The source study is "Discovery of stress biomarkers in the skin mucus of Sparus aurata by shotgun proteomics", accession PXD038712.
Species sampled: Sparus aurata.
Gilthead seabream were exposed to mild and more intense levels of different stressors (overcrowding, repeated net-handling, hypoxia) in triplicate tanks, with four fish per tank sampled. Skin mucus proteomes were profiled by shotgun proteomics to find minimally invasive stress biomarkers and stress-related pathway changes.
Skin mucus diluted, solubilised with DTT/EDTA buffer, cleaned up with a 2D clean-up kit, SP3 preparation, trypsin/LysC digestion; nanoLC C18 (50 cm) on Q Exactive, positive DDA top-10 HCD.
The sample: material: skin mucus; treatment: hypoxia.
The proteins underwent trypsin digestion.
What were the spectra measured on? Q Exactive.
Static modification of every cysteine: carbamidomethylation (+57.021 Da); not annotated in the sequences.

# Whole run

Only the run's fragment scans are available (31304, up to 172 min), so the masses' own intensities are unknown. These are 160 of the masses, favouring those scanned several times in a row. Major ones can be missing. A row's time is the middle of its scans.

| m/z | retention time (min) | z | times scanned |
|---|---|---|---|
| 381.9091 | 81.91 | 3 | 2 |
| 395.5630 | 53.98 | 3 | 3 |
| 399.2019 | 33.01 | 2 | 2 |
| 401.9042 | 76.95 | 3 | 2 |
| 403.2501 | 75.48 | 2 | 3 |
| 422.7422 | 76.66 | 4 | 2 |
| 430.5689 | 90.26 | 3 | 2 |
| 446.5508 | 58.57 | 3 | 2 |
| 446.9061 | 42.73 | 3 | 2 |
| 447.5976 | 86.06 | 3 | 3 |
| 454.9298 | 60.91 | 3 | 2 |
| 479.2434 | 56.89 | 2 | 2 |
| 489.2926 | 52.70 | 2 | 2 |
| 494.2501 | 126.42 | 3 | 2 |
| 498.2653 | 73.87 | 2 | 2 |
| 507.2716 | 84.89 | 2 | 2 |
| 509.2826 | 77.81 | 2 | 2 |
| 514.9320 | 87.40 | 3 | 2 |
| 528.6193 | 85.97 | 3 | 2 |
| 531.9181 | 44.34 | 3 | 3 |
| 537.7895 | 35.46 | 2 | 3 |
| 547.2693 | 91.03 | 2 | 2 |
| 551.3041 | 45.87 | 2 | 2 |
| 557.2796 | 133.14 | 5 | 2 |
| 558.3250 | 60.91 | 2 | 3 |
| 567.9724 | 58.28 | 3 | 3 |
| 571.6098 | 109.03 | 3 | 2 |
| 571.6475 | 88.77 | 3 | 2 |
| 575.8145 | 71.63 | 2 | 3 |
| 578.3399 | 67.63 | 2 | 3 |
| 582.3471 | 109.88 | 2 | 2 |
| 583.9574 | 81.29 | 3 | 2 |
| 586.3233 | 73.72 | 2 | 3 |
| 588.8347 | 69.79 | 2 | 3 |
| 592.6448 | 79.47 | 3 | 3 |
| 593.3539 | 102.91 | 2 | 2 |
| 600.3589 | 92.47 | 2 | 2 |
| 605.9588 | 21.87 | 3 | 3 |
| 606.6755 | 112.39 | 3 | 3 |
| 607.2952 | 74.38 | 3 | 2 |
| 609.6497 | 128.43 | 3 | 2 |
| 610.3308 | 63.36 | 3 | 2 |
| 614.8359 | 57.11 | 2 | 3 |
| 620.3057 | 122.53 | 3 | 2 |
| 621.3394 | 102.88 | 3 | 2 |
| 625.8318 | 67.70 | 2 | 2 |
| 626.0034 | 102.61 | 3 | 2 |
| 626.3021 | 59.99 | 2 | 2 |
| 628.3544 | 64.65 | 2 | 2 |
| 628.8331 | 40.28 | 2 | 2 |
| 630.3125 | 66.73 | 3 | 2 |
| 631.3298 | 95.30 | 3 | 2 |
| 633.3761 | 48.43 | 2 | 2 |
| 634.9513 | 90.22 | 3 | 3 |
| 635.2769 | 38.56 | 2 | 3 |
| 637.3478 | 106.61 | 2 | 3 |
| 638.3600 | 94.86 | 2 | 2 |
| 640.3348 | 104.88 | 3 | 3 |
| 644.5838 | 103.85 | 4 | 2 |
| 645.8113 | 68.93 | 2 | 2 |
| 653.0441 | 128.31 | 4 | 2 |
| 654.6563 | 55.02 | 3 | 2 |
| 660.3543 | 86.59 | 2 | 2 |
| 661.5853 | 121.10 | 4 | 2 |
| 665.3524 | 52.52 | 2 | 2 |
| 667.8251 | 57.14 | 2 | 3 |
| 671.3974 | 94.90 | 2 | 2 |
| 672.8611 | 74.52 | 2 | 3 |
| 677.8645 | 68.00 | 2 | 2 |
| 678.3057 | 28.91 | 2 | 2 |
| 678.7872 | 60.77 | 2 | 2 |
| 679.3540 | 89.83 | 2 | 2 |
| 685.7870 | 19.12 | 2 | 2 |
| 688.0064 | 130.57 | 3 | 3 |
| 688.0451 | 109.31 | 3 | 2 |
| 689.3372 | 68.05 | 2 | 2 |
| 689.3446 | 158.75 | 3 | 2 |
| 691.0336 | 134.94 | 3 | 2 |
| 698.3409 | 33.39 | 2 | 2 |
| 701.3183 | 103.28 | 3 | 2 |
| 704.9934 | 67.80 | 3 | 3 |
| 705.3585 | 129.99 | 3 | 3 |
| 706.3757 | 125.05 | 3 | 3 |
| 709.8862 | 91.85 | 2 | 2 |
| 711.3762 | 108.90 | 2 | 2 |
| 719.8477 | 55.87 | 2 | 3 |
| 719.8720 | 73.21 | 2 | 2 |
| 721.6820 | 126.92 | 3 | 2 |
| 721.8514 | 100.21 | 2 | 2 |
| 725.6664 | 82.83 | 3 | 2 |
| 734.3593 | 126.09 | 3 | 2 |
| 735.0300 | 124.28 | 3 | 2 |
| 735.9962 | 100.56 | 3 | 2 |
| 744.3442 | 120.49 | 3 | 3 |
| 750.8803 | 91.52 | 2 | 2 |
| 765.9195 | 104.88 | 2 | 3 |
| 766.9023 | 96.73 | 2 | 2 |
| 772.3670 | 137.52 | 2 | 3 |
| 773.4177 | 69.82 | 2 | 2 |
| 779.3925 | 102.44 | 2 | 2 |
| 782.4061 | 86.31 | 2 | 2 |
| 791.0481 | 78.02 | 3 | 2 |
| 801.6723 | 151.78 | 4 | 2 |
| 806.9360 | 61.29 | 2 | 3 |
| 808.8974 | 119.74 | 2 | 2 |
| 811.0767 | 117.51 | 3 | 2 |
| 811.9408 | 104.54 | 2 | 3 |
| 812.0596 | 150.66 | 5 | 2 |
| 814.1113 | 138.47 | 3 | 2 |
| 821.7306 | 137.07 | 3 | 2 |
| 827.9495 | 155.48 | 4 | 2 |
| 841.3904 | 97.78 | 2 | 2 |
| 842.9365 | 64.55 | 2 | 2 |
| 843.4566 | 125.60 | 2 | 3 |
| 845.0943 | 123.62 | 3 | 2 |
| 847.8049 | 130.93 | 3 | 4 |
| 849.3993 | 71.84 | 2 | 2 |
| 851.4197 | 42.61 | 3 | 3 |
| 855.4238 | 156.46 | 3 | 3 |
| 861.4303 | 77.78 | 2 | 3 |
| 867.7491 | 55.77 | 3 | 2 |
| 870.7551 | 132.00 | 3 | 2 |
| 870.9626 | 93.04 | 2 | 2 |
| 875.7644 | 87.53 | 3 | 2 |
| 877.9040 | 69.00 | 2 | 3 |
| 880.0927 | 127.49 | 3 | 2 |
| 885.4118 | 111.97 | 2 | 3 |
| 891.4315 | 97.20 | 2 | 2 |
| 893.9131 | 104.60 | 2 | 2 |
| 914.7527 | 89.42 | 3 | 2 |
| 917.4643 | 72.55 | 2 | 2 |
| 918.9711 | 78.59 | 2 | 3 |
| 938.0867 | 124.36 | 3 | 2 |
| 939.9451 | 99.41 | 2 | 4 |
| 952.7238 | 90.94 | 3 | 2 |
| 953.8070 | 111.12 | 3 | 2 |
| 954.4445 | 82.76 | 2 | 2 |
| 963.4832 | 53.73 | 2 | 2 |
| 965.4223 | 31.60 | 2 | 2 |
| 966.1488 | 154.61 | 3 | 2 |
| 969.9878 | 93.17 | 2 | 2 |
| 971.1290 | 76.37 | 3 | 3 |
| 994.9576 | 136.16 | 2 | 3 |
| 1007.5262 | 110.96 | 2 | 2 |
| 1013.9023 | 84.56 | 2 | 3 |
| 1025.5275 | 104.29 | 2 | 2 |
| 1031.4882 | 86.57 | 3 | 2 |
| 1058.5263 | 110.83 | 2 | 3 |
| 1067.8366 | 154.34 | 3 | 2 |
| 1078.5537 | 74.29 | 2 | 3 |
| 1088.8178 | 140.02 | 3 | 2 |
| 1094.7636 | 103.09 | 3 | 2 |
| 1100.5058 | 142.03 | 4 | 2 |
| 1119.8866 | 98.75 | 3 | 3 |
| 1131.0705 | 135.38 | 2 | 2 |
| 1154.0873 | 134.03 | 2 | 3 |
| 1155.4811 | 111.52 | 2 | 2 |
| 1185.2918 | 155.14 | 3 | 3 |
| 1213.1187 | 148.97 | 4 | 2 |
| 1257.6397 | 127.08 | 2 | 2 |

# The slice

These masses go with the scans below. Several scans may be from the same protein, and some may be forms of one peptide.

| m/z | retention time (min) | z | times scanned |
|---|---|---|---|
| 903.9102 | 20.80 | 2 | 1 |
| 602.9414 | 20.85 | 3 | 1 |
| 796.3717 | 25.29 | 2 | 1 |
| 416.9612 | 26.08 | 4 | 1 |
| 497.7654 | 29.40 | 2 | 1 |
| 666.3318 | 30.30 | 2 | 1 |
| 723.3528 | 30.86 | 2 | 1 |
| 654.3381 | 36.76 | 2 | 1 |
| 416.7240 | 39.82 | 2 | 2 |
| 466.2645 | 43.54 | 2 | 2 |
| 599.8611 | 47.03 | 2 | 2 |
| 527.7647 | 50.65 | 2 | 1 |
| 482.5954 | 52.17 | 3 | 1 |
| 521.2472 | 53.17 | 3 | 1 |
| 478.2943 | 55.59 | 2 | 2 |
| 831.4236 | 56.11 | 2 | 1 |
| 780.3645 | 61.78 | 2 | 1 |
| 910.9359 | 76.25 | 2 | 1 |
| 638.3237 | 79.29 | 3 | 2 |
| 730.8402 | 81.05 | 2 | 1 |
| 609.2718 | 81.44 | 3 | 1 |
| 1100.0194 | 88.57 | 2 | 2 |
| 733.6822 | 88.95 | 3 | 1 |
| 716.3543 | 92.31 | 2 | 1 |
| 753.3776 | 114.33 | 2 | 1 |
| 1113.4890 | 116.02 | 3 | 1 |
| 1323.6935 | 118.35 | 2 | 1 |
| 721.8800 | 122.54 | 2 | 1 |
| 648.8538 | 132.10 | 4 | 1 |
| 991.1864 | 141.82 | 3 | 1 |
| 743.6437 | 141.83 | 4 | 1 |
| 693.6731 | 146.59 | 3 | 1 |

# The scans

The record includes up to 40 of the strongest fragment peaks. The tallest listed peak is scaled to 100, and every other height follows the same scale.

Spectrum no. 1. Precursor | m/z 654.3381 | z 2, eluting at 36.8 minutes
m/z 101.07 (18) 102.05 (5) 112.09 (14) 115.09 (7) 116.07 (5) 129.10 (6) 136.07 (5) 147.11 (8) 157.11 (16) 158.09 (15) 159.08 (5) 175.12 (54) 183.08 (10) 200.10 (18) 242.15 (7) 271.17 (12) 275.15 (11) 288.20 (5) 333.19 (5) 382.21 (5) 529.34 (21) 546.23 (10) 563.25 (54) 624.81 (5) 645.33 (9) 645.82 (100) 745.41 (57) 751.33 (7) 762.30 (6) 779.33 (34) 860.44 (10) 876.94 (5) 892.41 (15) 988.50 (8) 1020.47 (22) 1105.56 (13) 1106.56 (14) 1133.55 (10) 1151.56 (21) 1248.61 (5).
Identified fragments: 175.12 (y1+ +R); 288.20 (y2+ +L); 529.34 (y4+ +LQ); 745.41 (y6+ +SE); 860.44 (y7+ +D); 988.50 (y8+ +Q); 1151.56 (y9+ +Y); 563.25 (b4+); 779.33 (b6+ +SE); 892.41 (b7+ +L); 1020.47 (b8+ +Q); 1133.55 (b9+ +L); 157.11 (y1-H2O+); 158.09 (y1-NH3+); 271.17 (y2-NH3+); 546.23 (b4-NH3+); 762.30 (b6-NH3+); 751.33 (a6+); 1105.56 (a9+); 645.33 (prec-H2O++); 645.82 (prec-NH3++); 242.15 (LQ internal); 101.07 (imm. Q); 102.05 (imm. E); 112.09 (imm. R-NH3); 136.07 (imm. Y); 1106.56 (a9+ M+1)
Sequence: RYQDSELQLR
Posterior probability: 0.99

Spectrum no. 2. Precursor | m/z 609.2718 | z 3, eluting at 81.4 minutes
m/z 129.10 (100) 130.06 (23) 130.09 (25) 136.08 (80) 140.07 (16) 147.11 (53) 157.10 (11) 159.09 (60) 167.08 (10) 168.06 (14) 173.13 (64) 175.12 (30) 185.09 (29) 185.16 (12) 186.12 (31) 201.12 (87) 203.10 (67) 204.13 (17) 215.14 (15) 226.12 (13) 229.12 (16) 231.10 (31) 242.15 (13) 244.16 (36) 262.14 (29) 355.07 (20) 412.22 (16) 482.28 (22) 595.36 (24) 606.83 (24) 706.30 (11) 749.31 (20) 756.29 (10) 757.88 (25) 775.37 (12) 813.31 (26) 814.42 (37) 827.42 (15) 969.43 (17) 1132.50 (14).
Identified fragments: 147.11 (y1+ +K); 262.14 (y2+ +D); 756.29 (y6+); 813.31 (y7+ +G); 231.10 (b2+ +TE); 827.42 (b8+); 129.10 (y1-H2O+); 130.09 (y1-NH3+); 749.31 (y7-CH4SO+); 203.10 (a2+); 412.22 (EGKP internal); 159.09 (imm. W)
Sequence: TEGKPSINWGTMM(ox)DDK
Posterior probability: 0.45
Next best: TEGKPSINWGTM(ox)MDDK - 0.45
Positional isomers that this scan does not fully resolve.

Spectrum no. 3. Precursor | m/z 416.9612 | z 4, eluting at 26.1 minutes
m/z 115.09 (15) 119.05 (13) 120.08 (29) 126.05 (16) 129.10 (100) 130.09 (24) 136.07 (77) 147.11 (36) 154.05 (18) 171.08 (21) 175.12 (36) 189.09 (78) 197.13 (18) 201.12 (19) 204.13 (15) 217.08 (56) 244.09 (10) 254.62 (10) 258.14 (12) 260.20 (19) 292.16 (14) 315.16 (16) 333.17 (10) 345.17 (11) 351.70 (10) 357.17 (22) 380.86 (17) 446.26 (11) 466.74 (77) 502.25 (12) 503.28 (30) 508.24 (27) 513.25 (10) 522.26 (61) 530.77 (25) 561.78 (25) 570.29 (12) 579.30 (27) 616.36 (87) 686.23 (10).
Identified fragments: 175.12 (y1+ +R); 351.70 (y5++); 466.74 (y7++ +TE); 530.77 (y8++ +Q); 579.30 (y9++ +P); 292.16 (b2+ +YK); 508.24 (b4+ +TD); 254.62 (b4++); 522.26 (y8-NH3++); 570.29 (y9-H2O++); 345.17 (KTD internal); 136.07 (imm. Y)
Sequence: YKTDPQTERELER
Posterior probability: 0.99

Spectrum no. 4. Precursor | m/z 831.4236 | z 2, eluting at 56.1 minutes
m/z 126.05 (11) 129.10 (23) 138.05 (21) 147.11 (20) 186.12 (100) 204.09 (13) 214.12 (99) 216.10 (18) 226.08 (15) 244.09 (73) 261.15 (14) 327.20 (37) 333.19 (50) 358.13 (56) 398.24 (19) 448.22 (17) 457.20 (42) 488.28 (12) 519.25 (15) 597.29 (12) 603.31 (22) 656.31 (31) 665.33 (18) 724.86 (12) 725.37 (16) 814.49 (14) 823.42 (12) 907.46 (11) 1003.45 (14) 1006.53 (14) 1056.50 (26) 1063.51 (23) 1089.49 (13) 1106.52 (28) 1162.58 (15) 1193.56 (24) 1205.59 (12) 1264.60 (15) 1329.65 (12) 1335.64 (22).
Identified fragments: 147.11 (y1+ +K); 333.19 (y2+ +W); 448.22 (y3+ +D); 519.25 (y4+ +A); 656.31 (y5+ +H); 1056.50 (y9+); 1193.56 (y10+ +H); 597.29 (y10++); 1264.60 (y11+ +A); 1335.64 (y12+ +A); 724.86 (y13++ +I); 214.12 (b2+ +NV); 327.20 (b3+ +I); 398.24 (b4+ +A); 907.46 (b9+); 1006.53 (b10+ +V); 1329.65 (b13+ +HAD); 665.33 (b13++); 129.10 (y1-H2O+); 186.12 (a2+); 725.37 (y13++ M+1)
Sequence: NVIAAHTEAVHADWK
Posterior probability: 0.99

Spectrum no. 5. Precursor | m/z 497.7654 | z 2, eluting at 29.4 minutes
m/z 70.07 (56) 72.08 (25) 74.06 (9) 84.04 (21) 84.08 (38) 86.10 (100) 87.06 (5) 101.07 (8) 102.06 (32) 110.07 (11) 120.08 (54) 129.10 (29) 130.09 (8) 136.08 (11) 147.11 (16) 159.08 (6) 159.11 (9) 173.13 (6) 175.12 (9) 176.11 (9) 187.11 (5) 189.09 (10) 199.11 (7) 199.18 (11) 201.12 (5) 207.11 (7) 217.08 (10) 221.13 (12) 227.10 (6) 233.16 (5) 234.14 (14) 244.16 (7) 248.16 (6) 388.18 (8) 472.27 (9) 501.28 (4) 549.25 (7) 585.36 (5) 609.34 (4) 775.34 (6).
Identified fragments: 147.11 (y1+ +K); 234.14 (y2+ +S); 129.10 (y1-H2O+); 130.09 (y1-NH3+); 501.28 (y5-NH3+); 221.13 (a2+); 72.08 (imm. V); 74.06 (imm. T); 84.04 (imm. E-H2O); 84.08 (imm. K-NH3); 87.06 (imm. N); 102.06 (imm. E); 120.08 (imm. F)
Sequence: FTEVNAVSK
Posterior probability: 0.90

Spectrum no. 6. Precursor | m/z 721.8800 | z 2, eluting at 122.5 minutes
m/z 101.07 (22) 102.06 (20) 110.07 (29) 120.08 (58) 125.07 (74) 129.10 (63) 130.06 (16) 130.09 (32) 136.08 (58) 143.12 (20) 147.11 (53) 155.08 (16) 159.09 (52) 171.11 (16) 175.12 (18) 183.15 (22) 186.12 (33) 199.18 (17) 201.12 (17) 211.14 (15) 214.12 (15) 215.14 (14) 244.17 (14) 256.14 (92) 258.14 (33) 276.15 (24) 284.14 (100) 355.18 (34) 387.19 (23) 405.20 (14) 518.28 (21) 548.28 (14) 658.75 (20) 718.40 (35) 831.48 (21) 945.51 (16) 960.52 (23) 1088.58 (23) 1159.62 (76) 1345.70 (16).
Identified fragments: 147.11 (y1+ +K); 276.15 (y2+ +E); 405.20 (y3+ +E); 518.28 (y4+ +L); 718.40 (y6+ +SL); 831.48 (y7+ +I); 960.52 (y8+ +E); 1088.58 (y9+ +Q); 1159.62 (y10+ +A); 1345.70 (y11+ +W); 284.14 (b2+ +PW); 355.18 (b3+ +A); 129.10 (y1-H2O+); 130.09 (y1-NH3+); 258.14 (y2-H2O+); 387.19 (y3-H2O+); 256.14 (a2+); 201.12 (IS internal); 101.07 (imm. Q); 102.06 (imm. E); 159.09 (imm. W)
Sequence: PWAQEISLLEEK
Posterior probability: 0.99

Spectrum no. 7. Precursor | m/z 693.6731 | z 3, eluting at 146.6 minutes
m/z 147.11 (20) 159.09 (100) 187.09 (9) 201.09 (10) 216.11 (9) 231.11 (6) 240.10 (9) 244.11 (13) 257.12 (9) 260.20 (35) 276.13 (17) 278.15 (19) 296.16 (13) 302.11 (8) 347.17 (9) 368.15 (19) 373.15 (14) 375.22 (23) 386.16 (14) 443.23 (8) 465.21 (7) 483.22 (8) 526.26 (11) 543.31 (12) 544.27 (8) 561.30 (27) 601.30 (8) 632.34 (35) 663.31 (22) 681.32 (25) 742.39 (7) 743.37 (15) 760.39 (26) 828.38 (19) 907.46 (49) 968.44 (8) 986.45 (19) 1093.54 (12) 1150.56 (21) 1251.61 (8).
Identified fragments: 147.11 (y1+ +K); 260.20 (y2+ +L); 375.22 (y3+ +D); 561.30 (y4+ +W); 632.34 (y5+ +A); 760.39 (y6+ +Q); 907.46 (y7+ +F); 1093.54 (y8+ +W); 1150.56 (y9+ +G); 1251.61 (y10+ +T); 257.12 (b3+ +QGA); 386.16 (b4+ +E); 681.32 (b7+ +PPT); 828.38 (b8+ +F); 986.45 (b10+ +TG); 544.27 (y4-NH3+); 742.39 (y6-H2O+); 743.37 (y6-NH3+); 240.10 (b3-NH3+); 368.15 (b4-H2O+); 465.21 (b5-H2O+); 663.31 (b7-H2O+); 968.44 (b10-H2O+); 201.09 (AE internal); 216.11 (GW-CO internal); 244.11 (GW internal); 276.13 (FQ internal); 278.15 (PPT-H2O internal); 296.16 (PPT internal); 302.11 (WD internal); 347.17 (FQA internal); 373.15 (AWD internal); 443.23 (PPTF internal); 601.30 (PPTFTG internal); 159.09 (imm. W)
Sequence: QGAEPPTFTGWFQAWDLK
Posterior probability: 0.99

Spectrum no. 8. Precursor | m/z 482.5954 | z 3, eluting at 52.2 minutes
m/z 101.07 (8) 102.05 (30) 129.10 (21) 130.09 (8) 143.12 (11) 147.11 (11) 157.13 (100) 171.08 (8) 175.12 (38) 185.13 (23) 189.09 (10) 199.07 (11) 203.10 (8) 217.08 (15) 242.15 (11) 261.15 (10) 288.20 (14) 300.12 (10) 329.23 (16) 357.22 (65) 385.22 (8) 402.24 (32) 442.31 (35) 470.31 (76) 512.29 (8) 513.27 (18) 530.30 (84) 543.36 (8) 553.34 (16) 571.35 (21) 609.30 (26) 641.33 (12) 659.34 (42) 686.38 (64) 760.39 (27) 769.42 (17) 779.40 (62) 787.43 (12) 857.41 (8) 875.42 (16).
Identified fragments: 175.12 (y1+ +R); 288.20 (y2+ +L); 402.24 (y3+ +N); 530.30 (y4+ +Q); 659.34 (y5+ +E); 760.39 (y6+ +T); 875.42 (y7+ +D); 357.22 (b3+ +RSL); 470.31 (b4+ +I); 571.35 (b5+ +T); 686.38 (b6+ +D); 787.43 (b7+ +T); 385.22 (y3-NH3+); 512.29 (y4-H2O+); 513.27 (y4-NH3+); 641.33 (y5-H2O+); 857.41 (y7-H2O+); 553.34 (b5-H2O+); 769.42 (b7-H2O+); 329.23 (a3+); 442.31 (a4+); 543.36 (a5+); 189.09 (TD-CO internal); 199.07 (TD-H2O internal); 217.08 (TD internal); 101.07 (imm. Q); 102.05 (imm. E)
Sequence: RSLITDTEQNLR
Posterior probability: 0.99

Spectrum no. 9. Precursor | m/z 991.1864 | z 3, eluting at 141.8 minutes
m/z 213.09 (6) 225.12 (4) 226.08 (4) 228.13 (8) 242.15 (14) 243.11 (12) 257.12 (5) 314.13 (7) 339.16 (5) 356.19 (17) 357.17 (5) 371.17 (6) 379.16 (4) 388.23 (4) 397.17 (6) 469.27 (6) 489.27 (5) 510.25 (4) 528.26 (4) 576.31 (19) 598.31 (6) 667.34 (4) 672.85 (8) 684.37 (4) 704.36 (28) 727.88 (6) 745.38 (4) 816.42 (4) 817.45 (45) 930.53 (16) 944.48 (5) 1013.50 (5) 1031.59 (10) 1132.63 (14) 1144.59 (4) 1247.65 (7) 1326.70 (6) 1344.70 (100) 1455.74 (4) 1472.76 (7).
Identified fragments: 388.23 (y3+ +NVR); 489.27 (y4+ +T); 576.31 (y5+ +S); 704.36 (y6+ +Q); 817.45 (y7+ +I); 930.53 (y8+ +I); 1132.63 (y10+ +TT); 1247.65 (y11+ +D); 1344.70 (y12+ +P); 672.85 (y12++); 1472.76 (y13+ +Q); 242.15 (b2+ +LQ); 356.19 (b3+ +N); 469.27 (b4+ +L); 598.31 (b5+ +E); 745.38 (b6+ +F); 816.42 (b7+ +A); 944.48 (b8+ +Q); 1144.59 (b10+ +SL); 1326.70 (y12-H2O+); 1455.74 (y13-NH3+); 727.88 (y13-H2O++); 225.12 (b2-NH3+); 339.16 (b3-NH3+); 1013.50 (b9-H2O+); 213.09 (PD internal); 228.13 (NL internal); 243.11 (QN internal); 257.12 (QQ internal); 314.13 (PDT internal); 357.17 (NLE internal); 371.17 (NQQ internal); 528.26 (PDTTI internal)
Sequence: LQNLEFAQSLLNQQPDTTIIQSTNVR
Posterior probability: 0.99

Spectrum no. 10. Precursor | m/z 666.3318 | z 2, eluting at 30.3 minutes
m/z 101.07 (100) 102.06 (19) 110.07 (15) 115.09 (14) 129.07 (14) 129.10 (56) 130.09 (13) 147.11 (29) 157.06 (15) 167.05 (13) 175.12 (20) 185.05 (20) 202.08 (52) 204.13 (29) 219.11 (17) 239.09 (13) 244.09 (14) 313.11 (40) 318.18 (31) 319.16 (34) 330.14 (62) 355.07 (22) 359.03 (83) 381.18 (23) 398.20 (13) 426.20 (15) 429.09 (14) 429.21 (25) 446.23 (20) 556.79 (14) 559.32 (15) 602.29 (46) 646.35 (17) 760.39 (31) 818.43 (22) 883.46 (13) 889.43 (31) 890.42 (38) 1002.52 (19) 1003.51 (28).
Identified fragments: 147.11 (y1+ +K); 204.13 (y2+ +G); 318.18 (y3+ +N); 446.23 (y4+ +Q); 559.32 (y5+ +I); 646.35 (y6+ +S); 760.39 (y7+ +N); 889.43 (y8+ +E); 1002.52 (y9+ +L); 202.08 (b2+ +SN); 330.14 (b3+ +Q); 129.10 (y1-H2O+); 130.09 (y1-NH3+); 429.21 (y4-NH3+); 556.79 (y10-H2O++); 185.05 (b2-NH3+); 313.11 (b3-NH3+); 426.20 (b4-NH3+); 244.09 (EN internal); 101.07 (imm. Q); 102.06 (imm. E)
Sequence: SNQLENSIQNGK
Posterior probability: 0.99

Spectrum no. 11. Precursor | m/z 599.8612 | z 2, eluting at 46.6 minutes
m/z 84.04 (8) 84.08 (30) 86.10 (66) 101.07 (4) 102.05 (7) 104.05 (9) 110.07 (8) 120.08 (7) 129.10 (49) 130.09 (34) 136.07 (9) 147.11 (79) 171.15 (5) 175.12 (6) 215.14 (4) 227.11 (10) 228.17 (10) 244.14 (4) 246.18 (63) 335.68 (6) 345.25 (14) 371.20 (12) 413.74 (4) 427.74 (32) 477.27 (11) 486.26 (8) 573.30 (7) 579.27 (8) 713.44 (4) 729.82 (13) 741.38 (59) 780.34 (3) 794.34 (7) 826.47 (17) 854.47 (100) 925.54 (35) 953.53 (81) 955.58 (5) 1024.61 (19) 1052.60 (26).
Identified fragments: 147.11 (y1+ +K); 246.18 (y2+ +V); 345.25 (y3+ +V); 713.44 (y7+); 955.58 (y9+ +LE); 244.14 (b2+ +SR); 486.26 (b4+ +LE); 573.30 (b5+ +S); 335.68 (b6++ +P); 741.38 (b7+ +A); 371.20 (b7++); 854.47 (b8+ +L); 427.74 (b8++); 953.53 (b9+ +V); 477.27 (b9++); 1052.60 (b10+ +V); 129.10 (y1-H2O+); 130.09 (y1-NH3+); 228.17 (y2-H2O+); 227.11 (b2-NH3+); 826.47 (a8+); 925.54 (a9+); 1024.61 (a10+); 84.04 (imm. E-H2O); 84.08 (imm. K-NH3); 86.10 (imm. L/I); 102.05 (imm. E)
Sequence: SRLESPALVVK
Posterior probability: 0.99

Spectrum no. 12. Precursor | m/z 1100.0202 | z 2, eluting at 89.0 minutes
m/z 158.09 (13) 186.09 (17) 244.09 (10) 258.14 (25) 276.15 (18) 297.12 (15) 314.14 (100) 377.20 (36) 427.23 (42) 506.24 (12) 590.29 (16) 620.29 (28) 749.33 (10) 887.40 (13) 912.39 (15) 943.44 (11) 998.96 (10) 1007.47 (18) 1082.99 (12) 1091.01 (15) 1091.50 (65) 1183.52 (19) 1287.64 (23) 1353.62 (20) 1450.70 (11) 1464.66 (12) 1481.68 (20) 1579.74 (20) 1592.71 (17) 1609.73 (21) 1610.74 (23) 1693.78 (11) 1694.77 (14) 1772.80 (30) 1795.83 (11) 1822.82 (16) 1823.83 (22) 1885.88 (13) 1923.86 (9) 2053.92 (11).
Identified fragments: 276.15 (y2+ +EK); 377.20 (y3+ +T); 506.24 (y4+ +E); 620.29 (y5+ +N); 749.33 (y6+ +E); 912.39 (y7+ +Y); 1183.52 (y9+ +RD); 1353.62 (y11+ +AV); 1481.68 (y12+ +Q); 1609.73 (y13+ +Q); 1772.80 (y14+ +Y); 1885.88 (y15+ +L); 943.44 (y15++); 1007.47 (y16++ +Q); 186.09 (b2+ +NA); 314.14 (b3+ +Q); 427.23 (b4+ +L); 590.29 (b5+ +Y); 1287.64 (b11+); 1450.70 (b12+ +Y); 1579.74 (b13+ +E); 1693.78 (b14+ +N); 1822.82 (b15+ +E); 1923.86 (b16+ +T); 258.14 (y2-H2O+); 1464.66 (y12-NH3+); 1592.71 (y13-NH3+); 998.96 (y16-NH3++); 297.12 (b3-NH3+); 158.09 (a2+); 1091.01 (prec-H2O++); 1091.50 (prec-NH3++); 244.09 (EN internal); 1610.74 (y13+ M+1); 1694.77 (b14+ M+1); 1823.83 (b15+ M+1)
Sequence: NAQLYQQAVRDYENETEK
Posterior probability: 0.99

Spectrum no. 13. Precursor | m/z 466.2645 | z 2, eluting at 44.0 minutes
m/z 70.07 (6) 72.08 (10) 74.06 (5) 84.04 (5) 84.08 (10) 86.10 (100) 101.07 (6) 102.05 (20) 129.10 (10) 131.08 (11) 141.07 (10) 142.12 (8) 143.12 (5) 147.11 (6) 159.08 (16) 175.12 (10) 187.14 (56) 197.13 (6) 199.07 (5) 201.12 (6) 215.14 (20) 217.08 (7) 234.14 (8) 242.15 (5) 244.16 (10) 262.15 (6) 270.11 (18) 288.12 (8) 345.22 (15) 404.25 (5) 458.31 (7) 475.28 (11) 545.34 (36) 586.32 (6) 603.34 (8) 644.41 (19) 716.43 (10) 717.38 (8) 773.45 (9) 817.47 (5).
Identified fragments: 175.12 (y1+ +R); 345.22 (y3+ +GI); 458.31 (y4+ +I); 545.34 (y5+ +S); 644.41 (y6+ +V); 773.45 (y7+ +E); 159.08 (b2+ +AS); 288.12 (b3+ +E); 141.07 (b2-H2O+); 270.11 (b3-H2O+); 131.08 (a2+); 199.07 (SE-H2O internal); 201.12 (SI internal); 217.08 (SE internal); 72.08 (imm. V); 84.04 (imm. E-H2O); 86.10 (imm. L/I); 102.05 (imm. E)
Sequence: ASEVSIGIR
Posterior probability: 0.99
Another precursor seems to contribute: LTIQAGISK (2+, m/z 465.78): 147.11 (y1+); 215.14 (b2+); 234.14 (y2+); 404.25 (y4+); 475.28 (y5+); 603.34 (y6+); 716.43 (y7+); 817.47 (y8+)

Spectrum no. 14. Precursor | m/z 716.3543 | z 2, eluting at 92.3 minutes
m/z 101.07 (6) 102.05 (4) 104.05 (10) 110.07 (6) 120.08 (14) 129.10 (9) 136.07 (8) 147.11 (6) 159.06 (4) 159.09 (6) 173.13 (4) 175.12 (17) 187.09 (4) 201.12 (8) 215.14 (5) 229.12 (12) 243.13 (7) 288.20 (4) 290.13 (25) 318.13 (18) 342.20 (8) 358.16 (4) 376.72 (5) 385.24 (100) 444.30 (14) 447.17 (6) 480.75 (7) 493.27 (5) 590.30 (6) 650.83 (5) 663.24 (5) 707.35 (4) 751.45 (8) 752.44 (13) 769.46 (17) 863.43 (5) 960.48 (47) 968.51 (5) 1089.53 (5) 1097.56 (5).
Identified fragments: 175.12 (y1+ +R); 288.20 (y2+ +I); 444.30 (y3+ +R); 769.46 (y6+ +PLD); 385.24 (y6++); 493.27 (y8++ +TD); 650.83 (y10++ +WE); 318.13 (b2+ +MW); 447.17 (b3+ +E); 663.24 (b5+ +TD); 751.45 (y6-H2O+); 752.44 (y6-NH3+); 376.72 (y6-NH3++); 968.51 (y8-NH3+); 1097.56 (y9-NH3+); 290.13 (a2+); 707.35 (prec-H2O++); 102.05 (imm. E); 104.05 (imm. M); 159.09 (imm. W)
Sequence: MWETDPLDRIR
Posterior probability: 0.99
Another precursor seems to contribute: LDIEPSSVTWQR (2+, m/z 715.87): 229.12 (b2+); 342.20 (b3+); 590.30 (y4+); 863.43 (y7+); 960.48 (y8+); 1089.53 (y9+)

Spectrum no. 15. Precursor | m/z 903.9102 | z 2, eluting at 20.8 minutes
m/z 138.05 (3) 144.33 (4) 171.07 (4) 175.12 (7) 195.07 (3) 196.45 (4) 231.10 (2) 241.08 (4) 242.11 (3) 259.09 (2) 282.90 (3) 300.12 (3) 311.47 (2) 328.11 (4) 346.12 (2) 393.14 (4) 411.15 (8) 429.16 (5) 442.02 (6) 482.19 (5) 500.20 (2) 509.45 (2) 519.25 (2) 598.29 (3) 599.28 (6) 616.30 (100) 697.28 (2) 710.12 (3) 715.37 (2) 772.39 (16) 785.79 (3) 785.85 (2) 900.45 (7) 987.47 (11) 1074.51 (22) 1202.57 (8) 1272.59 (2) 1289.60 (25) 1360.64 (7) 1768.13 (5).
Identified fragments: 175.12 (y1+ +R); 519.25 (y4+ +TNE); 616.30 (y5+ +P); 715.37 (y6+ +V); 772.39 (y7+ +G); 900.45 (y8+ +Q); 987.47 (y9+ +S); 1074.51 (y10+ +S); 1202.57 (y11+ +Q); 1289.60 (y12+ +S); 1360.64 (y13+ +A); 259.09 (b2+ +EE); 346.12 (b3+ +S); 598.29 (y5-H2O+); 599.28 (y5-NH3+); 241.08 (b2-H2O+); 328.11 (b3-H2O+); 429.16 (b4-H2O+); 500.20 (b5-H2O+); 231.10 (a2+)
Sequence: EESTASQSSQGVPTNER
Posterior probability: 0.99

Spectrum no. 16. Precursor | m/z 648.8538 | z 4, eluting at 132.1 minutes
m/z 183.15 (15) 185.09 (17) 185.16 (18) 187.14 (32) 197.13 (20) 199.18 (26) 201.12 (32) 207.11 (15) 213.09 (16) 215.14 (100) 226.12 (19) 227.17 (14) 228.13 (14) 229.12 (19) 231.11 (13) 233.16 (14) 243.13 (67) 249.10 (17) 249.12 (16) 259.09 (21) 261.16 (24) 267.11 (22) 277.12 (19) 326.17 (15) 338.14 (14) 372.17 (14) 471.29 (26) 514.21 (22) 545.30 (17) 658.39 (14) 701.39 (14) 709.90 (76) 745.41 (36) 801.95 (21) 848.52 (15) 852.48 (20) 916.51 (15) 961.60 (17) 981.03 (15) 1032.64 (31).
Identified fragments: 261.16 (y2+ +NK); 471.29 (y4+ +PL); 709.90 (y12++); 745.41 (y13++ +A); 801.95 (y14++ +L); 852.48 (y15++ +T); 916.51 (y16++ +Q); 981.03 (y17++ +E); 243.13 (b2+ +IE); 372.17 (b3+ +E); 701.39 (y12-NH3++); 215.14 (a2+); 185.09 (SP internal); 201.12 (LS internal); 228.13 (LN internal); 249.12 (EF-CO internal); 259.09 (EE internal); 277.12 (EF internal)
Sequence: IEEFLEQTLAPPRYPHLSPLNK
Posterior probability: 0.90

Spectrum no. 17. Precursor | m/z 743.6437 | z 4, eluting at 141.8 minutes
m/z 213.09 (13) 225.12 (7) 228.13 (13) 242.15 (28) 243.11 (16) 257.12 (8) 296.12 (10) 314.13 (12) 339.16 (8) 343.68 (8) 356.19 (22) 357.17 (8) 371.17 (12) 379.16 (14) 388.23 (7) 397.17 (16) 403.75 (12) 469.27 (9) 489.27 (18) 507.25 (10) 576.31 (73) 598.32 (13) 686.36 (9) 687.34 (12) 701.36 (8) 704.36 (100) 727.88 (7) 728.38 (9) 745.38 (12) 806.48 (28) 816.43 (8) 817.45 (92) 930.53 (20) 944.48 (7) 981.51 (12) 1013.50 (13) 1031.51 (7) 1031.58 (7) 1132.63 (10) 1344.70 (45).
The same neutral mass as scan 9, in a different charge state and at about the same time. Recurring here: that scan's y3+, y4+, y5+, y6+, y7+, y8+, y10+ and y12+.
Identified fragments: 388.23 (y3+ +NVR); 489.27 (y4+ +T); 576.31 (y5+ +S); 704.36 (y6+ +Q); 817.45 (y7+ +I); 930.53 (y8+ +I); 1031.58 (y9+ +T); 1132.63 (y10+ +T); 1344.70 (y12+ +PD); 242.15 (b2+ +LQ); 356.19 (b3+ +N); 469.27 (b4+ +L); 598.32 (b5+ +E); 745.38 (b6+ +F); 816.43 (b7+ +A); 944.48 (b8+ +Q); 1031.51 (b9+ +S); 686.36 (y6-H2O+); 687.34 (y6-NH3+); 343.68 (y6-H2O++); 727.88 (y13-H2O++); 728.38 (y13-NH3++); 225.12 (b2-NH3+); 339.16 (b3-NH3+); 1013.50 (b9-H2O+); 213.09 (PD internal); 228.13 (NL internal); 243.11 (QN internal); 257.12 (QQ internal); 296.12 (PDT-H2O internal); 314.13 (PDT internal); 357.17 (NLE internal); 371.17 (NQQ internal)
Sequence: LQNLEFAQSLLNQQPDTTIIQSTNVR
Posterior probability: 0.99

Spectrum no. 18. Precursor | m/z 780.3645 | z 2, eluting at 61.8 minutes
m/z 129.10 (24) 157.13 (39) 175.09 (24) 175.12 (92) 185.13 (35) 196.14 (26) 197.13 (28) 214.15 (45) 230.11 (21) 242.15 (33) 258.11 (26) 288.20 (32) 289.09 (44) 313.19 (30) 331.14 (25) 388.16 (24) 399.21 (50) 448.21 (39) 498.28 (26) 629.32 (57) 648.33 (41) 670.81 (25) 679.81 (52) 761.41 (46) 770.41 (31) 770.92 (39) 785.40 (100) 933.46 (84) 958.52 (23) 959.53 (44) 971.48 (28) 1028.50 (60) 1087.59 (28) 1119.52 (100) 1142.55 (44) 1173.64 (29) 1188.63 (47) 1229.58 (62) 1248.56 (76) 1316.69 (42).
Identified fragments: 175.12 (y1+ +R); 399.21 (y3+ +SH); 498.28 (y4+ +V); 629.32 (y5+ +M); 785.40 (y7+ +GV); 971.48 (y8+ +W); 1028.50 (y9+ +G); 1142.55 (y10+ +N); 1229.58 (y11+ +S); 331.14 (b3+ +MAQ); 670.81 (y12-NH3++); 175.09 (a2+)
Sequence: MAQSNGWGVMVSHR
Posterior probability: 0.99

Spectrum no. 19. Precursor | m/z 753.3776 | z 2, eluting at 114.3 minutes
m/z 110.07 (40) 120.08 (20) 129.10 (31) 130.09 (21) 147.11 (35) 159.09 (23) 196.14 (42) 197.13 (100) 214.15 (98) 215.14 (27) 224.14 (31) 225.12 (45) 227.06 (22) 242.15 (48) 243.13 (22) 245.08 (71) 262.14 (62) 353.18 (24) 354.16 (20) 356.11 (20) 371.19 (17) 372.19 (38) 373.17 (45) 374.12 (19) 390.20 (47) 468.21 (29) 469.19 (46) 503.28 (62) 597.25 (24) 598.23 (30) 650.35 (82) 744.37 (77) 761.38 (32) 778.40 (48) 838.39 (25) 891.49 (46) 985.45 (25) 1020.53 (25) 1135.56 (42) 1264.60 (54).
Identified fragments: 147.11 (y1+ +K); 262.14 (y2+ +D); 390.20 (y3+ +Q); 503.28 (y4+ +L); 650.35 (y5+ +F); 778.40 (y6+ +Q); 891.49 (y7+ +L); 1020.53 (y8+ +E); 1135.56 (y9+ +D); 1264.60 (y10+ +E); 242.15 (b2+ +QL); 371.19 (b3+ +E); 129.10 (y1-H2O+); 130.09 (y1-NH3+); 372.19 (y3-H2O+); 373.17 (y3-NH3+); 761.38 (y6-NH3+); 224.14 (b2-H2O+); 225.12 (b2-NH3+); 353.18 (b3-H2O+); 354.16 (b3-NH3+); 468.21 (b4-H2O+); 469.19 (b4-NH3+); 597.25 (b5-H2O+); 598.23 (b5-NH3+); 838.39 (b7-H2O+); 985.45 (b8-H2O+); 214.15 (a2+); 744.37 (prec-H2O++); 215.14 (LE-CO internal); 227.06 (ED-H2O internal); 243.13 (LE internal); 245.08 (ED internal); 356.11 (EDE-H2O internal); 374.12 (EDE internal); 120.08 (imm. F)
Sequence: QLEDELQFLQDK
Posterior probability: 0.99

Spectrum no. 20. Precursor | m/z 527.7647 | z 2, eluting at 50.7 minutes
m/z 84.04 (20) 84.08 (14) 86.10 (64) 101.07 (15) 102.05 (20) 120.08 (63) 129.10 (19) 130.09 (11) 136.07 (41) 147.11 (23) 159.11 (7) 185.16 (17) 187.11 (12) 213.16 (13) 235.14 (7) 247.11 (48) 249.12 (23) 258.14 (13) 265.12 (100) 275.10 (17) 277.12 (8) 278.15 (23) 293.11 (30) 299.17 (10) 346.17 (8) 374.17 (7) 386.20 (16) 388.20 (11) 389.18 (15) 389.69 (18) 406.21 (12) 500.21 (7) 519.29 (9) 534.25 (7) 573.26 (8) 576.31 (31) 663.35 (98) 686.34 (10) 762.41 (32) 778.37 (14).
Identified fragments: 147.11 (y1+ +K); 278.15 (y2+ +M); 406.21 (y3+ +Q); 519.29 (y4+ +L); 576.31 (y5+ +G); 663.35 (y6+ +S); 762.41 (y7+ +V); 293.11 (b2+ +EY); 129.10 (y1-H2O+); 130.09 (y1-NH3+); 388.20 (y3-H2O+); 389.18 (y3-NH3+); 275.10 (b2-H2O+); 374.17 (b3-H2O+); 102.05 (a1+); 265.12 (a2+); 159.11 (VS-CO internal); 187.11 (VS internal); 258.14 (SGL internal); 299.17 (GLQ internal); 386.20 (SGLQ internal); 84.04 (imm. E-H2O); 84.08 (imm. K-NH3); 86.10 (imm. L/I); 101.07 (imm. Q); 136.07 (imm. Y)
Sequence: EYVSGLQMK
Posterior probability: 0.99

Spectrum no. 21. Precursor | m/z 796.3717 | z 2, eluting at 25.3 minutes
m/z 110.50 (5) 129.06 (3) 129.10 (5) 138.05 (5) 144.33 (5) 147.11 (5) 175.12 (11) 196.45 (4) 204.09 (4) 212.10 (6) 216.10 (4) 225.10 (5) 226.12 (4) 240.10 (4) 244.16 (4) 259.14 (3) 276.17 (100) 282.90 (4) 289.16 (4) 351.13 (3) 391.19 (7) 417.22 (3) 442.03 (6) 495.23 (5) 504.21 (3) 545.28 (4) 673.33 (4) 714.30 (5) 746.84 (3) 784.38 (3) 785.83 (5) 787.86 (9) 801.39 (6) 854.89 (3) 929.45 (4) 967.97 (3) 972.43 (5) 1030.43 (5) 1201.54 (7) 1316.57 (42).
Identified fragments: 175.12 (y1+ +R); 276.17 (y2+ +T); 391.19 (y3+ +D); 495.23 (y8++); 746.84 (y12++); 1201.54 (b10+); 1316.57 (b11+ +D); 259.14 (y2-NH3+); 972.43 (y8-NH3+); 787.86 (prec-NH3++); 212.10 (PN internal); 714.30 (PRETDD internal)
Sequence: VPNYEPRETDDTR
Posterior probability: 0.90

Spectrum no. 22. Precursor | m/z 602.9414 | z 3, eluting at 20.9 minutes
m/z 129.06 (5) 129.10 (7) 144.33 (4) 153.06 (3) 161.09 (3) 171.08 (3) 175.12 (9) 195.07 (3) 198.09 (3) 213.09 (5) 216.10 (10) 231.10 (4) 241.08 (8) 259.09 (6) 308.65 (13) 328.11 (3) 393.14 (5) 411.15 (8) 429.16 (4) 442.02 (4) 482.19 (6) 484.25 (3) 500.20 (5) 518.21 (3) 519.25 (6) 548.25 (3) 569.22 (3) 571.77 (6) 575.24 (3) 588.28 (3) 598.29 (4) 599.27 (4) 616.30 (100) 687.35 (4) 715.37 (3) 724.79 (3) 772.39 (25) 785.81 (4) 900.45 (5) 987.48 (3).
The same neutral mass as scan 15, in a different charge state and at about the same time. Recurring here: that scan's b2+, y1+, y4+, y5+, y6+, y7+, y8+ and y9+.
Identified fragments: 175.12 (y1+ +R); 519.25 (y4+ +TNE); 616.30 (y5+ +P); 308.65 (y5++); 715.37 (y6+ +V); 772.39 (y7+ +G); 900.45 (y8+ +Q); 987.48 (y9+ +S); 259.09 (b2+ +EE); 518.21 (b5+ +STA); 598.29 (y5-H2O+); 599.27 (y5-NH3+); 241.08 (b2-H2O+); 328.11 (b3-H2O+); 429.16 (b4-H2O+); 500.20 (b5-H2O+); 231.10 (a2+); 198.09 (SQ-H2O internal); 216.10 (SQ internal)
Sequence: EESTASQSSQGVPTNER
Posterior probability: 0.99

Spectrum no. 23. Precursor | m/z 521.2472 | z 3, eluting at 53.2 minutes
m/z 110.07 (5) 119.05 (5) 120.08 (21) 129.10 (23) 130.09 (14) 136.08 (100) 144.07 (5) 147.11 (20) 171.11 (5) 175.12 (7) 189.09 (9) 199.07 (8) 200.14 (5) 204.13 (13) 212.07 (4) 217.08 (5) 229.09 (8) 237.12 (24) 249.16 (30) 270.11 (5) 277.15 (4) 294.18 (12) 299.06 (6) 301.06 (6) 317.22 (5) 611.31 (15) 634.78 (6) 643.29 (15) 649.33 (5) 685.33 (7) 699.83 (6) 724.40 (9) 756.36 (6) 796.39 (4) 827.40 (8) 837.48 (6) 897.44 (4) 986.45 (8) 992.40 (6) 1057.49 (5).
Identified fragments: 147.11 (y1+ +K); 294.18 (y2+ +F); 986.45 (y7+); 1057.49 (y8+ +A); 643.29 (y10++ +NN); 699.83 (y11++ +L); 277.15 (b2+ +YL); 634.78 (b10++); 129.10 (y1-H2O+); 130.09 (y1-NH3+); 249.16 (a2+); 229.09 (NN internal); 120.08 (imm. F); 136.08 (imm. Y)
Sequence: YLNNAYERDEFK
Posterior probability: 0.99
Another precursor seems to contribute: RIPEDILGK (2+, m/z 520.81): 204.13 (y2+); 317.22 (y3+); 611.31 (b5+); 724.40 (b6+); 837.48 (b7+)

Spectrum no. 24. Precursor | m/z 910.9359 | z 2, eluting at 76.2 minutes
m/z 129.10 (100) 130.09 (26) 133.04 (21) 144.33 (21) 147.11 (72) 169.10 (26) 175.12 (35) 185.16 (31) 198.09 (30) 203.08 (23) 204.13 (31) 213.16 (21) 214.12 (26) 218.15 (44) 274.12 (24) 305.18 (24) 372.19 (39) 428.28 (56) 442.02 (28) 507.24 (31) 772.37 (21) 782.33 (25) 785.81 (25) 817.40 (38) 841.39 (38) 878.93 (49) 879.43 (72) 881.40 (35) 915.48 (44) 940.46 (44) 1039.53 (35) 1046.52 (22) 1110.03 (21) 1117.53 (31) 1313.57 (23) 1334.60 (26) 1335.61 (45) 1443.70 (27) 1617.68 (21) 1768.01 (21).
Identified fragments: 147.11 (y1+ +K); 218.15 (y2+ +A); 305.18 (y3+ +S); 782.33 (y7+); 881.40 (y8+ +V); 1117.53 (y10+ +HV); 214.12 (b3+ +GGV); 372.19 (b5+ +AS); 841.39 (b9+); 940.46 (b10+ +V); 1039.53 (b11+ +V); 129.10 (y1-H2O+); 130.09 (y1-NH3+); 817.40 (y8-CH4SO+); 878.93 (prec-CH4SO++); 879.43 (prec-CH4SO++ M+1)
Sequence: GGVASGFQHVVTNDM(ox)SAK
Posterior probability: 0.99

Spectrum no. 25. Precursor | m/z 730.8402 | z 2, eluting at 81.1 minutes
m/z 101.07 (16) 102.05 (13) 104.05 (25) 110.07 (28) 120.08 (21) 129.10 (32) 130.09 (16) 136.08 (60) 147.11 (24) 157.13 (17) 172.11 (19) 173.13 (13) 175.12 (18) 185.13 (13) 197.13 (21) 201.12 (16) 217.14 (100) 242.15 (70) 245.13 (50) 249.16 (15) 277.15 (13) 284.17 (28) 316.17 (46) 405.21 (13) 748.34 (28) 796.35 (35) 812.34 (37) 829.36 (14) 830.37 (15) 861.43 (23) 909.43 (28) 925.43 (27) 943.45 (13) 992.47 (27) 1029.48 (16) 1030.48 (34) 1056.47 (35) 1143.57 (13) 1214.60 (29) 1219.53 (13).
Identified fragments: 147.11 (y1+ +K); 812.34 (y8+); 925.43 (y9+ +I); 1056.47 (y10+ +M); 1219.53 (y11+ +Y); 242.15 (b3+ +GAL); 405.21 (b4+ +Y); 129.10 (y1-H2O+); 130.09 (y1-NH3+); 748.34 (y8-CH4SO+); 861.43 (y9-CH4SO+); 992.47 (y10-CH4SO+); 101.07 (a2+); 104.05 (imm. M); 136.08 (imm. Y)
Sequence: GALYMISDASGTM(ox)K
Posterior probability: 0.80
Next best: GALYM(ox)ISDASGTMK - 0.05
Positional isomers that this scan does not fully resolve.

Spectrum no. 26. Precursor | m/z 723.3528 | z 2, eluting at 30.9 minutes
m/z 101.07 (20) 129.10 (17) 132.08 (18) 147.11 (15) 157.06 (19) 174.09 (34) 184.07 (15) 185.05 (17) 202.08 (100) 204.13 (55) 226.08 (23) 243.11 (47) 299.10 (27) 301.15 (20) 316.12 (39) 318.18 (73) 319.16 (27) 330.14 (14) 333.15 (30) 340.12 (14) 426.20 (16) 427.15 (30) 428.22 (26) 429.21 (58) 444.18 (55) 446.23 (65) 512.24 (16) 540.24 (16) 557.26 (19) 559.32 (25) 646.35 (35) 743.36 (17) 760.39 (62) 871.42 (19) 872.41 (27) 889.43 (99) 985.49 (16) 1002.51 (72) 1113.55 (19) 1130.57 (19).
Against scan 10, this peptide measures about 114.04 Da heavier. The peaks in common include that scan's y2+, y3+, y4+, y5+, y6+, y7+, y8+ and y9+. Moved by the same mass: that scan's b2+ to 316.12 (b3+ here), b3+ to 444.18 (b4+ here).
Identified fragments: 147.11 (y1+ +K); 204.13 (y2+ +G); 318.18 (y3+ +N); 446.23 (y4+ +Q); 559.32 (y5+ +I); 646.35 (y6+ +S); 760.39 (y7+ +N); 889.43 (y8+ +E); 1002.51 (y9+ +L); 1130.57 (y10+ +Q); 202.08 (b2+ +NS); 316.12 (b3+ +N); 444.18 (b4+ +Q); 557.26 (b5+ +L); 129.10 (y1-H2O+); 301.15 (y3-NH3+); 428.22 (y4-H2O+); 429.21 (y4-NH3+); 743.36 (y7-NH3+); 871.42 (y8-H2O+); 872.41 (y8-NH3+); 985.49 (y9-NH3+); 1113.55 (y10-NH3+); 184.07 (b2-H2O+); 185.05 (b2-NH3+); 299.10 (b3-NH3+); 427.15 (b4-NH3+); 540.24 (b5-NH3+); 174.09 (a2+); 243.11 (NQ internal); 330.14 (SNQ internal); 101.07 (imm. Q)
Sequence: NSNQLENSIQNGK
Posterior probability: 0.99

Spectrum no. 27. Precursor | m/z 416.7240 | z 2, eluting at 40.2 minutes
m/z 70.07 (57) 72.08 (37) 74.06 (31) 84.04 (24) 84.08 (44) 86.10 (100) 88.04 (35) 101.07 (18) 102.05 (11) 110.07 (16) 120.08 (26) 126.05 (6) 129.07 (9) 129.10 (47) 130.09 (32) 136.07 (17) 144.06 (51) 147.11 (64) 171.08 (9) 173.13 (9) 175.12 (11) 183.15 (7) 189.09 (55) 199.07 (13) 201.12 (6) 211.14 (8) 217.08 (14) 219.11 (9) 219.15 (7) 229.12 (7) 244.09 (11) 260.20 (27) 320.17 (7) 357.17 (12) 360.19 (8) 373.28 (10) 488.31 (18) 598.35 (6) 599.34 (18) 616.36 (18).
Identified fragments: 147.11 (y1+ +K); 260.20 (y2+ +L); 373.28 (y3+ +L); 488.31 (y4+ +D); 616.36 (y5+ +Q); 217.08 (b2+ +DT); 129.10 (y1-H2O+); 130.09 (y1-NH3+); 598.35 (y5-H2O+); 599.34 (y5-NH3+); 199.07 (b2-H2O+); 88.04 (a1+); 189.09 (a2+); 201.12 (DL-CO internal); 229.12 (DL internal); 244.09 (QD internal); 357.17 (QDL internal); 74.06 (imm. T); 84.04 (imm. Q-NH3); 84.08 (imm. K-NH3); 86.10 (imm. L/I); 101.07 (imm. Q)
Sequence: DTQDLLK
Posterior probability: 0.99

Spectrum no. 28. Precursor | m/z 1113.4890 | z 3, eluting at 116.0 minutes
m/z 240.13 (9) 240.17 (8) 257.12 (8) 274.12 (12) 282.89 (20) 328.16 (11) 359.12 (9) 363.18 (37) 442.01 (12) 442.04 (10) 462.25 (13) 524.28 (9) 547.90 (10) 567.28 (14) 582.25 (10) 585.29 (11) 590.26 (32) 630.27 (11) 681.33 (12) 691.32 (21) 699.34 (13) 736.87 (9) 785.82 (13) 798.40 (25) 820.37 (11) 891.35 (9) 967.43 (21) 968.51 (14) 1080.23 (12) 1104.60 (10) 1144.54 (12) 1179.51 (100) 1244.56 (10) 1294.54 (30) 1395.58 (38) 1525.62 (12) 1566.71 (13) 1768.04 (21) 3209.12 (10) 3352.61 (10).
Identified fragments: none made
Sequence: no peptide assigned

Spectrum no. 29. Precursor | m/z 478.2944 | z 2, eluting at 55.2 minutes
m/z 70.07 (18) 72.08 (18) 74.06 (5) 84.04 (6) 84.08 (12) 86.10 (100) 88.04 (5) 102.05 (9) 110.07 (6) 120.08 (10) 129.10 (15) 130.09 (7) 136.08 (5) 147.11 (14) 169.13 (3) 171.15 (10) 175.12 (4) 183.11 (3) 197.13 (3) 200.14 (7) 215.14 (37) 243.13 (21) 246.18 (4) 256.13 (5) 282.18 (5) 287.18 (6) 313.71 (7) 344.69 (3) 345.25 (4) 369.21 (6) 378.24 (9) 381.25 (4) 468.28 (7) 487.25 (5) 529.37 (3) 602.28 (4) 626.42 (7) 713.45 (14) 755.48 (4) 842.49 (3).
Compared with scan 11, the neutral mass is about 243.13 Da lighter. Recurring here: that scan's y1+, y2+, y3+ and y7+. Shifted by that mass: that scan's b4+ to 243.13 (b2+ here).
Identified fragments: 147.11 (y1+ +K); 246.18 (y2+ +V); 345.25 (y3+ +V); 529.37 (y5+ +AL); 626.42 (y6+ +P); 313.71 (y6++); 713.45 (y7+ +S); 842.49 (y8+ +E); 243.13 (b2+ +LE); 129.10 (y1-H2O+); 130.09 (y1-NH3+); 215.14 (a2+); 256.13 (SPA internal); 282.18 (PAL internal); 369.21 (SPAL internal); 381.25 (PALV internal); 70.07 (imm. P); 72.08 (imm. V); 84.04 (imm. E-H2O); 84.08 (imm. K-NH3); 86.10 (imm. L/I); 102.05 (imm. E)
Sequence: LESPALVVK
Posterior probability: 0.99

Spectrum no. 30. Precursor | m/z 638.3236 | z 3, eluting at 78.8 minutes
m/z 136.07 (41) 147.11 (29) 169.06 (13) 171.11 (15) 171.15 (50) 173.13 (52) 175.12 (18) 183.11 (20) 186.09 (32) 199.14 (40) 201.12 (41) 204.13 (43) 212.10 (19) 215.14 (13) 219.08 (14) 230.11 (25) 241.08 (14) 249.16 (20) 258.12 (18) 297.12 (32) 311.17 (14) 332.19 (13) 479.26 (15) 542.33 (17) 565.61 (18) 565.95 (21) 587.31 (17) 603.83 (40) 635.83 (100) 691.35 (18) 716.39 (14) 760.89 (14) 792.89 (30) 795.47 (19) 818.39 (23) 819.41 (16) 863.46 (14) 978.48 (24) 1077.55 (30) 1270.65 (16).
Identified fragments: 147.11 (y1+ +K); 204.13 (y2+ +G); 332.19 (y3+ +Q); 479.26 (y4+ +F); 587.31 (y10++); 1270.65 (y11+ +P); 635.83 (y11++); 792.89 (y14++ +GQE); 201.12 (b2+ +VT); 603.83 (y11-CH4SO++); 691.35 (y12-H2O++); 760.89 (y14-CH4SO++); 183.11 (b2-H2O+); 311.17 (b3-H2O+); 173.13 (a2+); 186.09 (QG internal); 212.10 (TQ-H2O internal); 230.11 (TQ internal)
Sequence: VTQGQEPPHLM(ox)SLFQGK
Posterior probability: 0.99

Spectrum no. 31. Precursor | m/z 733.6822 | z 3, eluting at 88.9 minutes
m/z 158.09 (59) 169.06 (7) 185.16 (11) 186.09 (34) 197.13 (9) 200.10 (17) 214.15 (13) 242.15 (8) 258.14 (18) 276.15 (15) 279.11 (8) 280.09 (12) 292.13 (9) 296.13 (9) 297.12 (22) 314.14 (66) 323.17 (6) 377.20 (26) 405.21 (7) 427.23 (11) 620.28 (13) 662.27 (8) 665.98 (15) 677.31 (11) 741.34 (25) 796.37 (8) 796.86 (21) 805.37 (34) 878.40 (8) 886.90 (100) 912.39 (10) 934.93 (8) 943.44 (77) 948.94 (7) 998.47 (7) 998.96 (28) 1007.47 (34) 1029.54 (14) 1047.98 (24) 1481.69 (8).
Same neutral mass as scan 12, in a different charge state and at about the same time. The peaks in common include scan 12's b4+, y2+, y3+, y5+, y7+, y12+, y15++ and y16++.
Identified fragments: 276.15 (y2+ +EK); 377.20 (y3+ +T); 620.28 (y5+ +NE); 912.39 (y7+ +YE); 677.31 (y11++); 1481.69 (y12+ +Q); 741.34 (y12++); 805.37 (y13++ +Q); 886.90 (y14++ +Y); 943.44 (y15++ +L); 1007.47 (y16++ +Q); 186.09 (b2+ +NA); 314.14 (b3+ +Q); 427.23 (b4+ +L); 258.14 (y2-H2O+); 796.37 (y13-H2O++); 796.86 (y13-NH3++); 878.40 (y14-NH3++); 934.93 (y15-NH3++); 998.47 (y16-H2O++); 998.96 (y16-NH3++); 169.06 (b2-NH3+); 296.13 (b3-H2O+); 297.12 (b3-NH3+); 158.09 (a2+); 200.10 (AQ internal); 214.15 (QL-CO internal); 242.15 (QL internal); 292.13 (YQ internal); 405.21 (QLY internal)
Sequence: NAQLYQQAVRDYENETEK
Posterior probability: 0.99

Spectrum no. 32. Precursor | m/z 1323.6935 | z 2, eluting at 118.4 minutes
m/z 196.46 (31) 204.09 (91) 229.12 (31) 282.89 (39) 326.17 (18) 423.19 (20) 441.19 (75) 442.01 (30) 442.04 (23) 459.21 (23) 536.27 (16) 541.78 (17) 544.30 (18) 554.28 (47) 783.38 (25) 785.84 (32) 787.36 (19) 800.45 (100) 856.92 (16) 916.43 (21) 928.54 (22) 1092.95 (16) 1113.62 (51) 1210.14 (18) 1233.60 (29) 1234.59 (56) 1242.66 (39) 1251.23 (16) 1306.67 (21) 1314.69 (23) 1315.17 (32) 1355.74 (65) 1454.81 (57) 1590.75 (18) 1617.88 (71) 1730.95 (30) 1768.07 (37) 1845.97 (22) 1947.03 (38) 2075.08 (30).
Identified fragments: 800.45 (y7+); 928.54 (y8+ +K); 1113.62 (y10+ +GQ); 1242.66 (y11+ +E); 1355.74 (y12+ +L); 1454.81 (y13+ +V); 1617.88 (y14+ +Y); 1730.95 (y15+ +I); 1845.97 (y16+ +D); 1947.03 (y17+ +T); 2075.08 (y18+ +Q); 229.12 (b2+ +EV); 459.21 (b4+ +ET); 916.43 (b8+); 1590.75 (b14+); 441.19 (b4-H2O+); 554.28 (b5-H2O+); 783.38 (b7-H2O+); 1314.69 (prec-H2O++); 1315.17 (prec-NH3++)
Sequence: EVETIQTDIYVLEGQKPQDTIVK
Posterior probability: 0.99

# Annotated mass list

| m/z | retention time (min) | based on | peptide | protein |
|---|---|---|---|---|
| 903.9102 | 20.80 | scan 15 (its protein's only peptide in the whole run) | EESTASQSSQGVPTNER | CTDP1 (rests on one peptide) |
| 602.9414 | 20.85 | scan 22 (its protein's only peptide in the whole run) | EESTASQSSQGVPTNER | CTDP1 (rests on one peptide) |
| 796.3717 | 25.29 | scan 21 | VPNYEPRETDDTR | PPL |
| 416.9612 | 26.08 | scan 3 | YKTDPQTERELER | PPL |
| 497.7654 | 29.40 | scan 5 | FTEVNAVSK | PPL |
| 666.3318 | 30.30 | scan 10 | SNQLENSIQNGK | PPL |
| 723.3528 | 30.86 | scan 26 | NSNQLENSIQNGK | PPL |
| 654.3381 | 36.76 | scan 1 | RYQDSELQLR | PPL |
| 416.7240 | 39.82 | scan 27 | DTQDLLK | PPL |
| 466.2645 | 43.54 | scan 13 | ASEVSIGIR | scinlb |
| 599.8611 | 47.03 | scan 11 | SRLESPALVVK | PPL |
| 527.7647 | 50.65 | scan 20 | EYVSGLQMK | PPL |
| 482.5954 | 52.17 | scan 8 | RSLITDTEQNLR | PPL |
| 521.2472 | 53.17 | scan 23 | YLNNAYERDEFK | clic2 |
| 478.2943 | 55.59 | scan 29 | LESPALVVK | PPL |
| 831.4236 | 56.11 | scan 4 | NVIAAHTEAVHADWK | PPL |
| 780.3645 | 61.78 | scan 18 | MAQSNGWGVMVSHR | ENO1 |
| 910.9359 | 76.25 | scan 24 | GGVASGFQHVVTNDM(ox)SAK | scinlb |
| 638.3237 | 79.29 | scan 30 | VTQGQEPPHLM(ox)SLFQGK | scinlb |
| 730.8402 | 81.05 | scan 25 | GALYMISDASGTM(ox)K (site uncertain) | scinlb |
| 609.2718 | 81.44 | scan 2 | TEGKPSINWGTMM(ox)DDK (site uncertain) | PPL |
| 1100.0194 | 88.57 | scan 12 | NAQLYQQAVRDYENETEK | PPL |
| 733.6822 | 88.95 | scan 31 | NAQLYQQAVRDYENETEK | PPL |
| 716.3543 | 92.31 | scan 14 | MWETDPLDRIR | scinlb |
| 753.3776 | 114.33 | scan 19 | QLEDELQFLQDK | PPL |
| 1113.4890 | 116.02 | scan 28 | unknown | - |
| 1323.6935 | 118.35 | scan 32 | EVETIQTDIYVLEGQKPQDTIVK | PPL |
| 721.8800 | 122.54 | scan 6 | PWAQEISLLEEK | Cystatin-C-like (A0A671YRD3) |
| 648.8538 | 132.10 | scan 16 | IEEFLEQTLAPPRYPHLSPLNK | clic2 |
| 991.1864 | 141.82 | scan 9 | LQNLEFAQSLLNQQPDTTIIQSTNVR | PPL |
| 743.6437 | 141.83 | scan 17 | LQNLEFAQSLLNQQPDTTIIQSTNVR | PPL |
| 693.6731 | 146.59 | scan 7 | QGAEPPTFTGWFQAWDLK | scinlb |

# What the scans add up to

- Scans 1, 2, 3, 4, 5, 8, 9, 10, 11, 12, 17, 19, 20, 21, 26, 27, 29, 31 and 32: 17 peptides of Periplakin (PPL, A0A671V0I1). These scans cover residues 126-141, 185-193, 285-299, 327-333, 613-625, 666-677, 749-761, 790-807, 826-836, 846-854, 857-882, 913-935, 1087-1098, 1202-1211 and 1239-1251 of its 1758 residues.
- Scans 7, 13, 14, 24, 25 and 30: 6 peptides of Scinderin like b (scinlb, A0A671XSP4). These scans cover residues 125-142, 195-203, 253-266, 481-497 and 700-728 of its 731 residues.
- Scans 16 and 23: 2 peptides of Chloride intracellular channel protein (clic2, A0A671WJF2). These scans cover residues 128-149 and 255-266 of its 287 residues.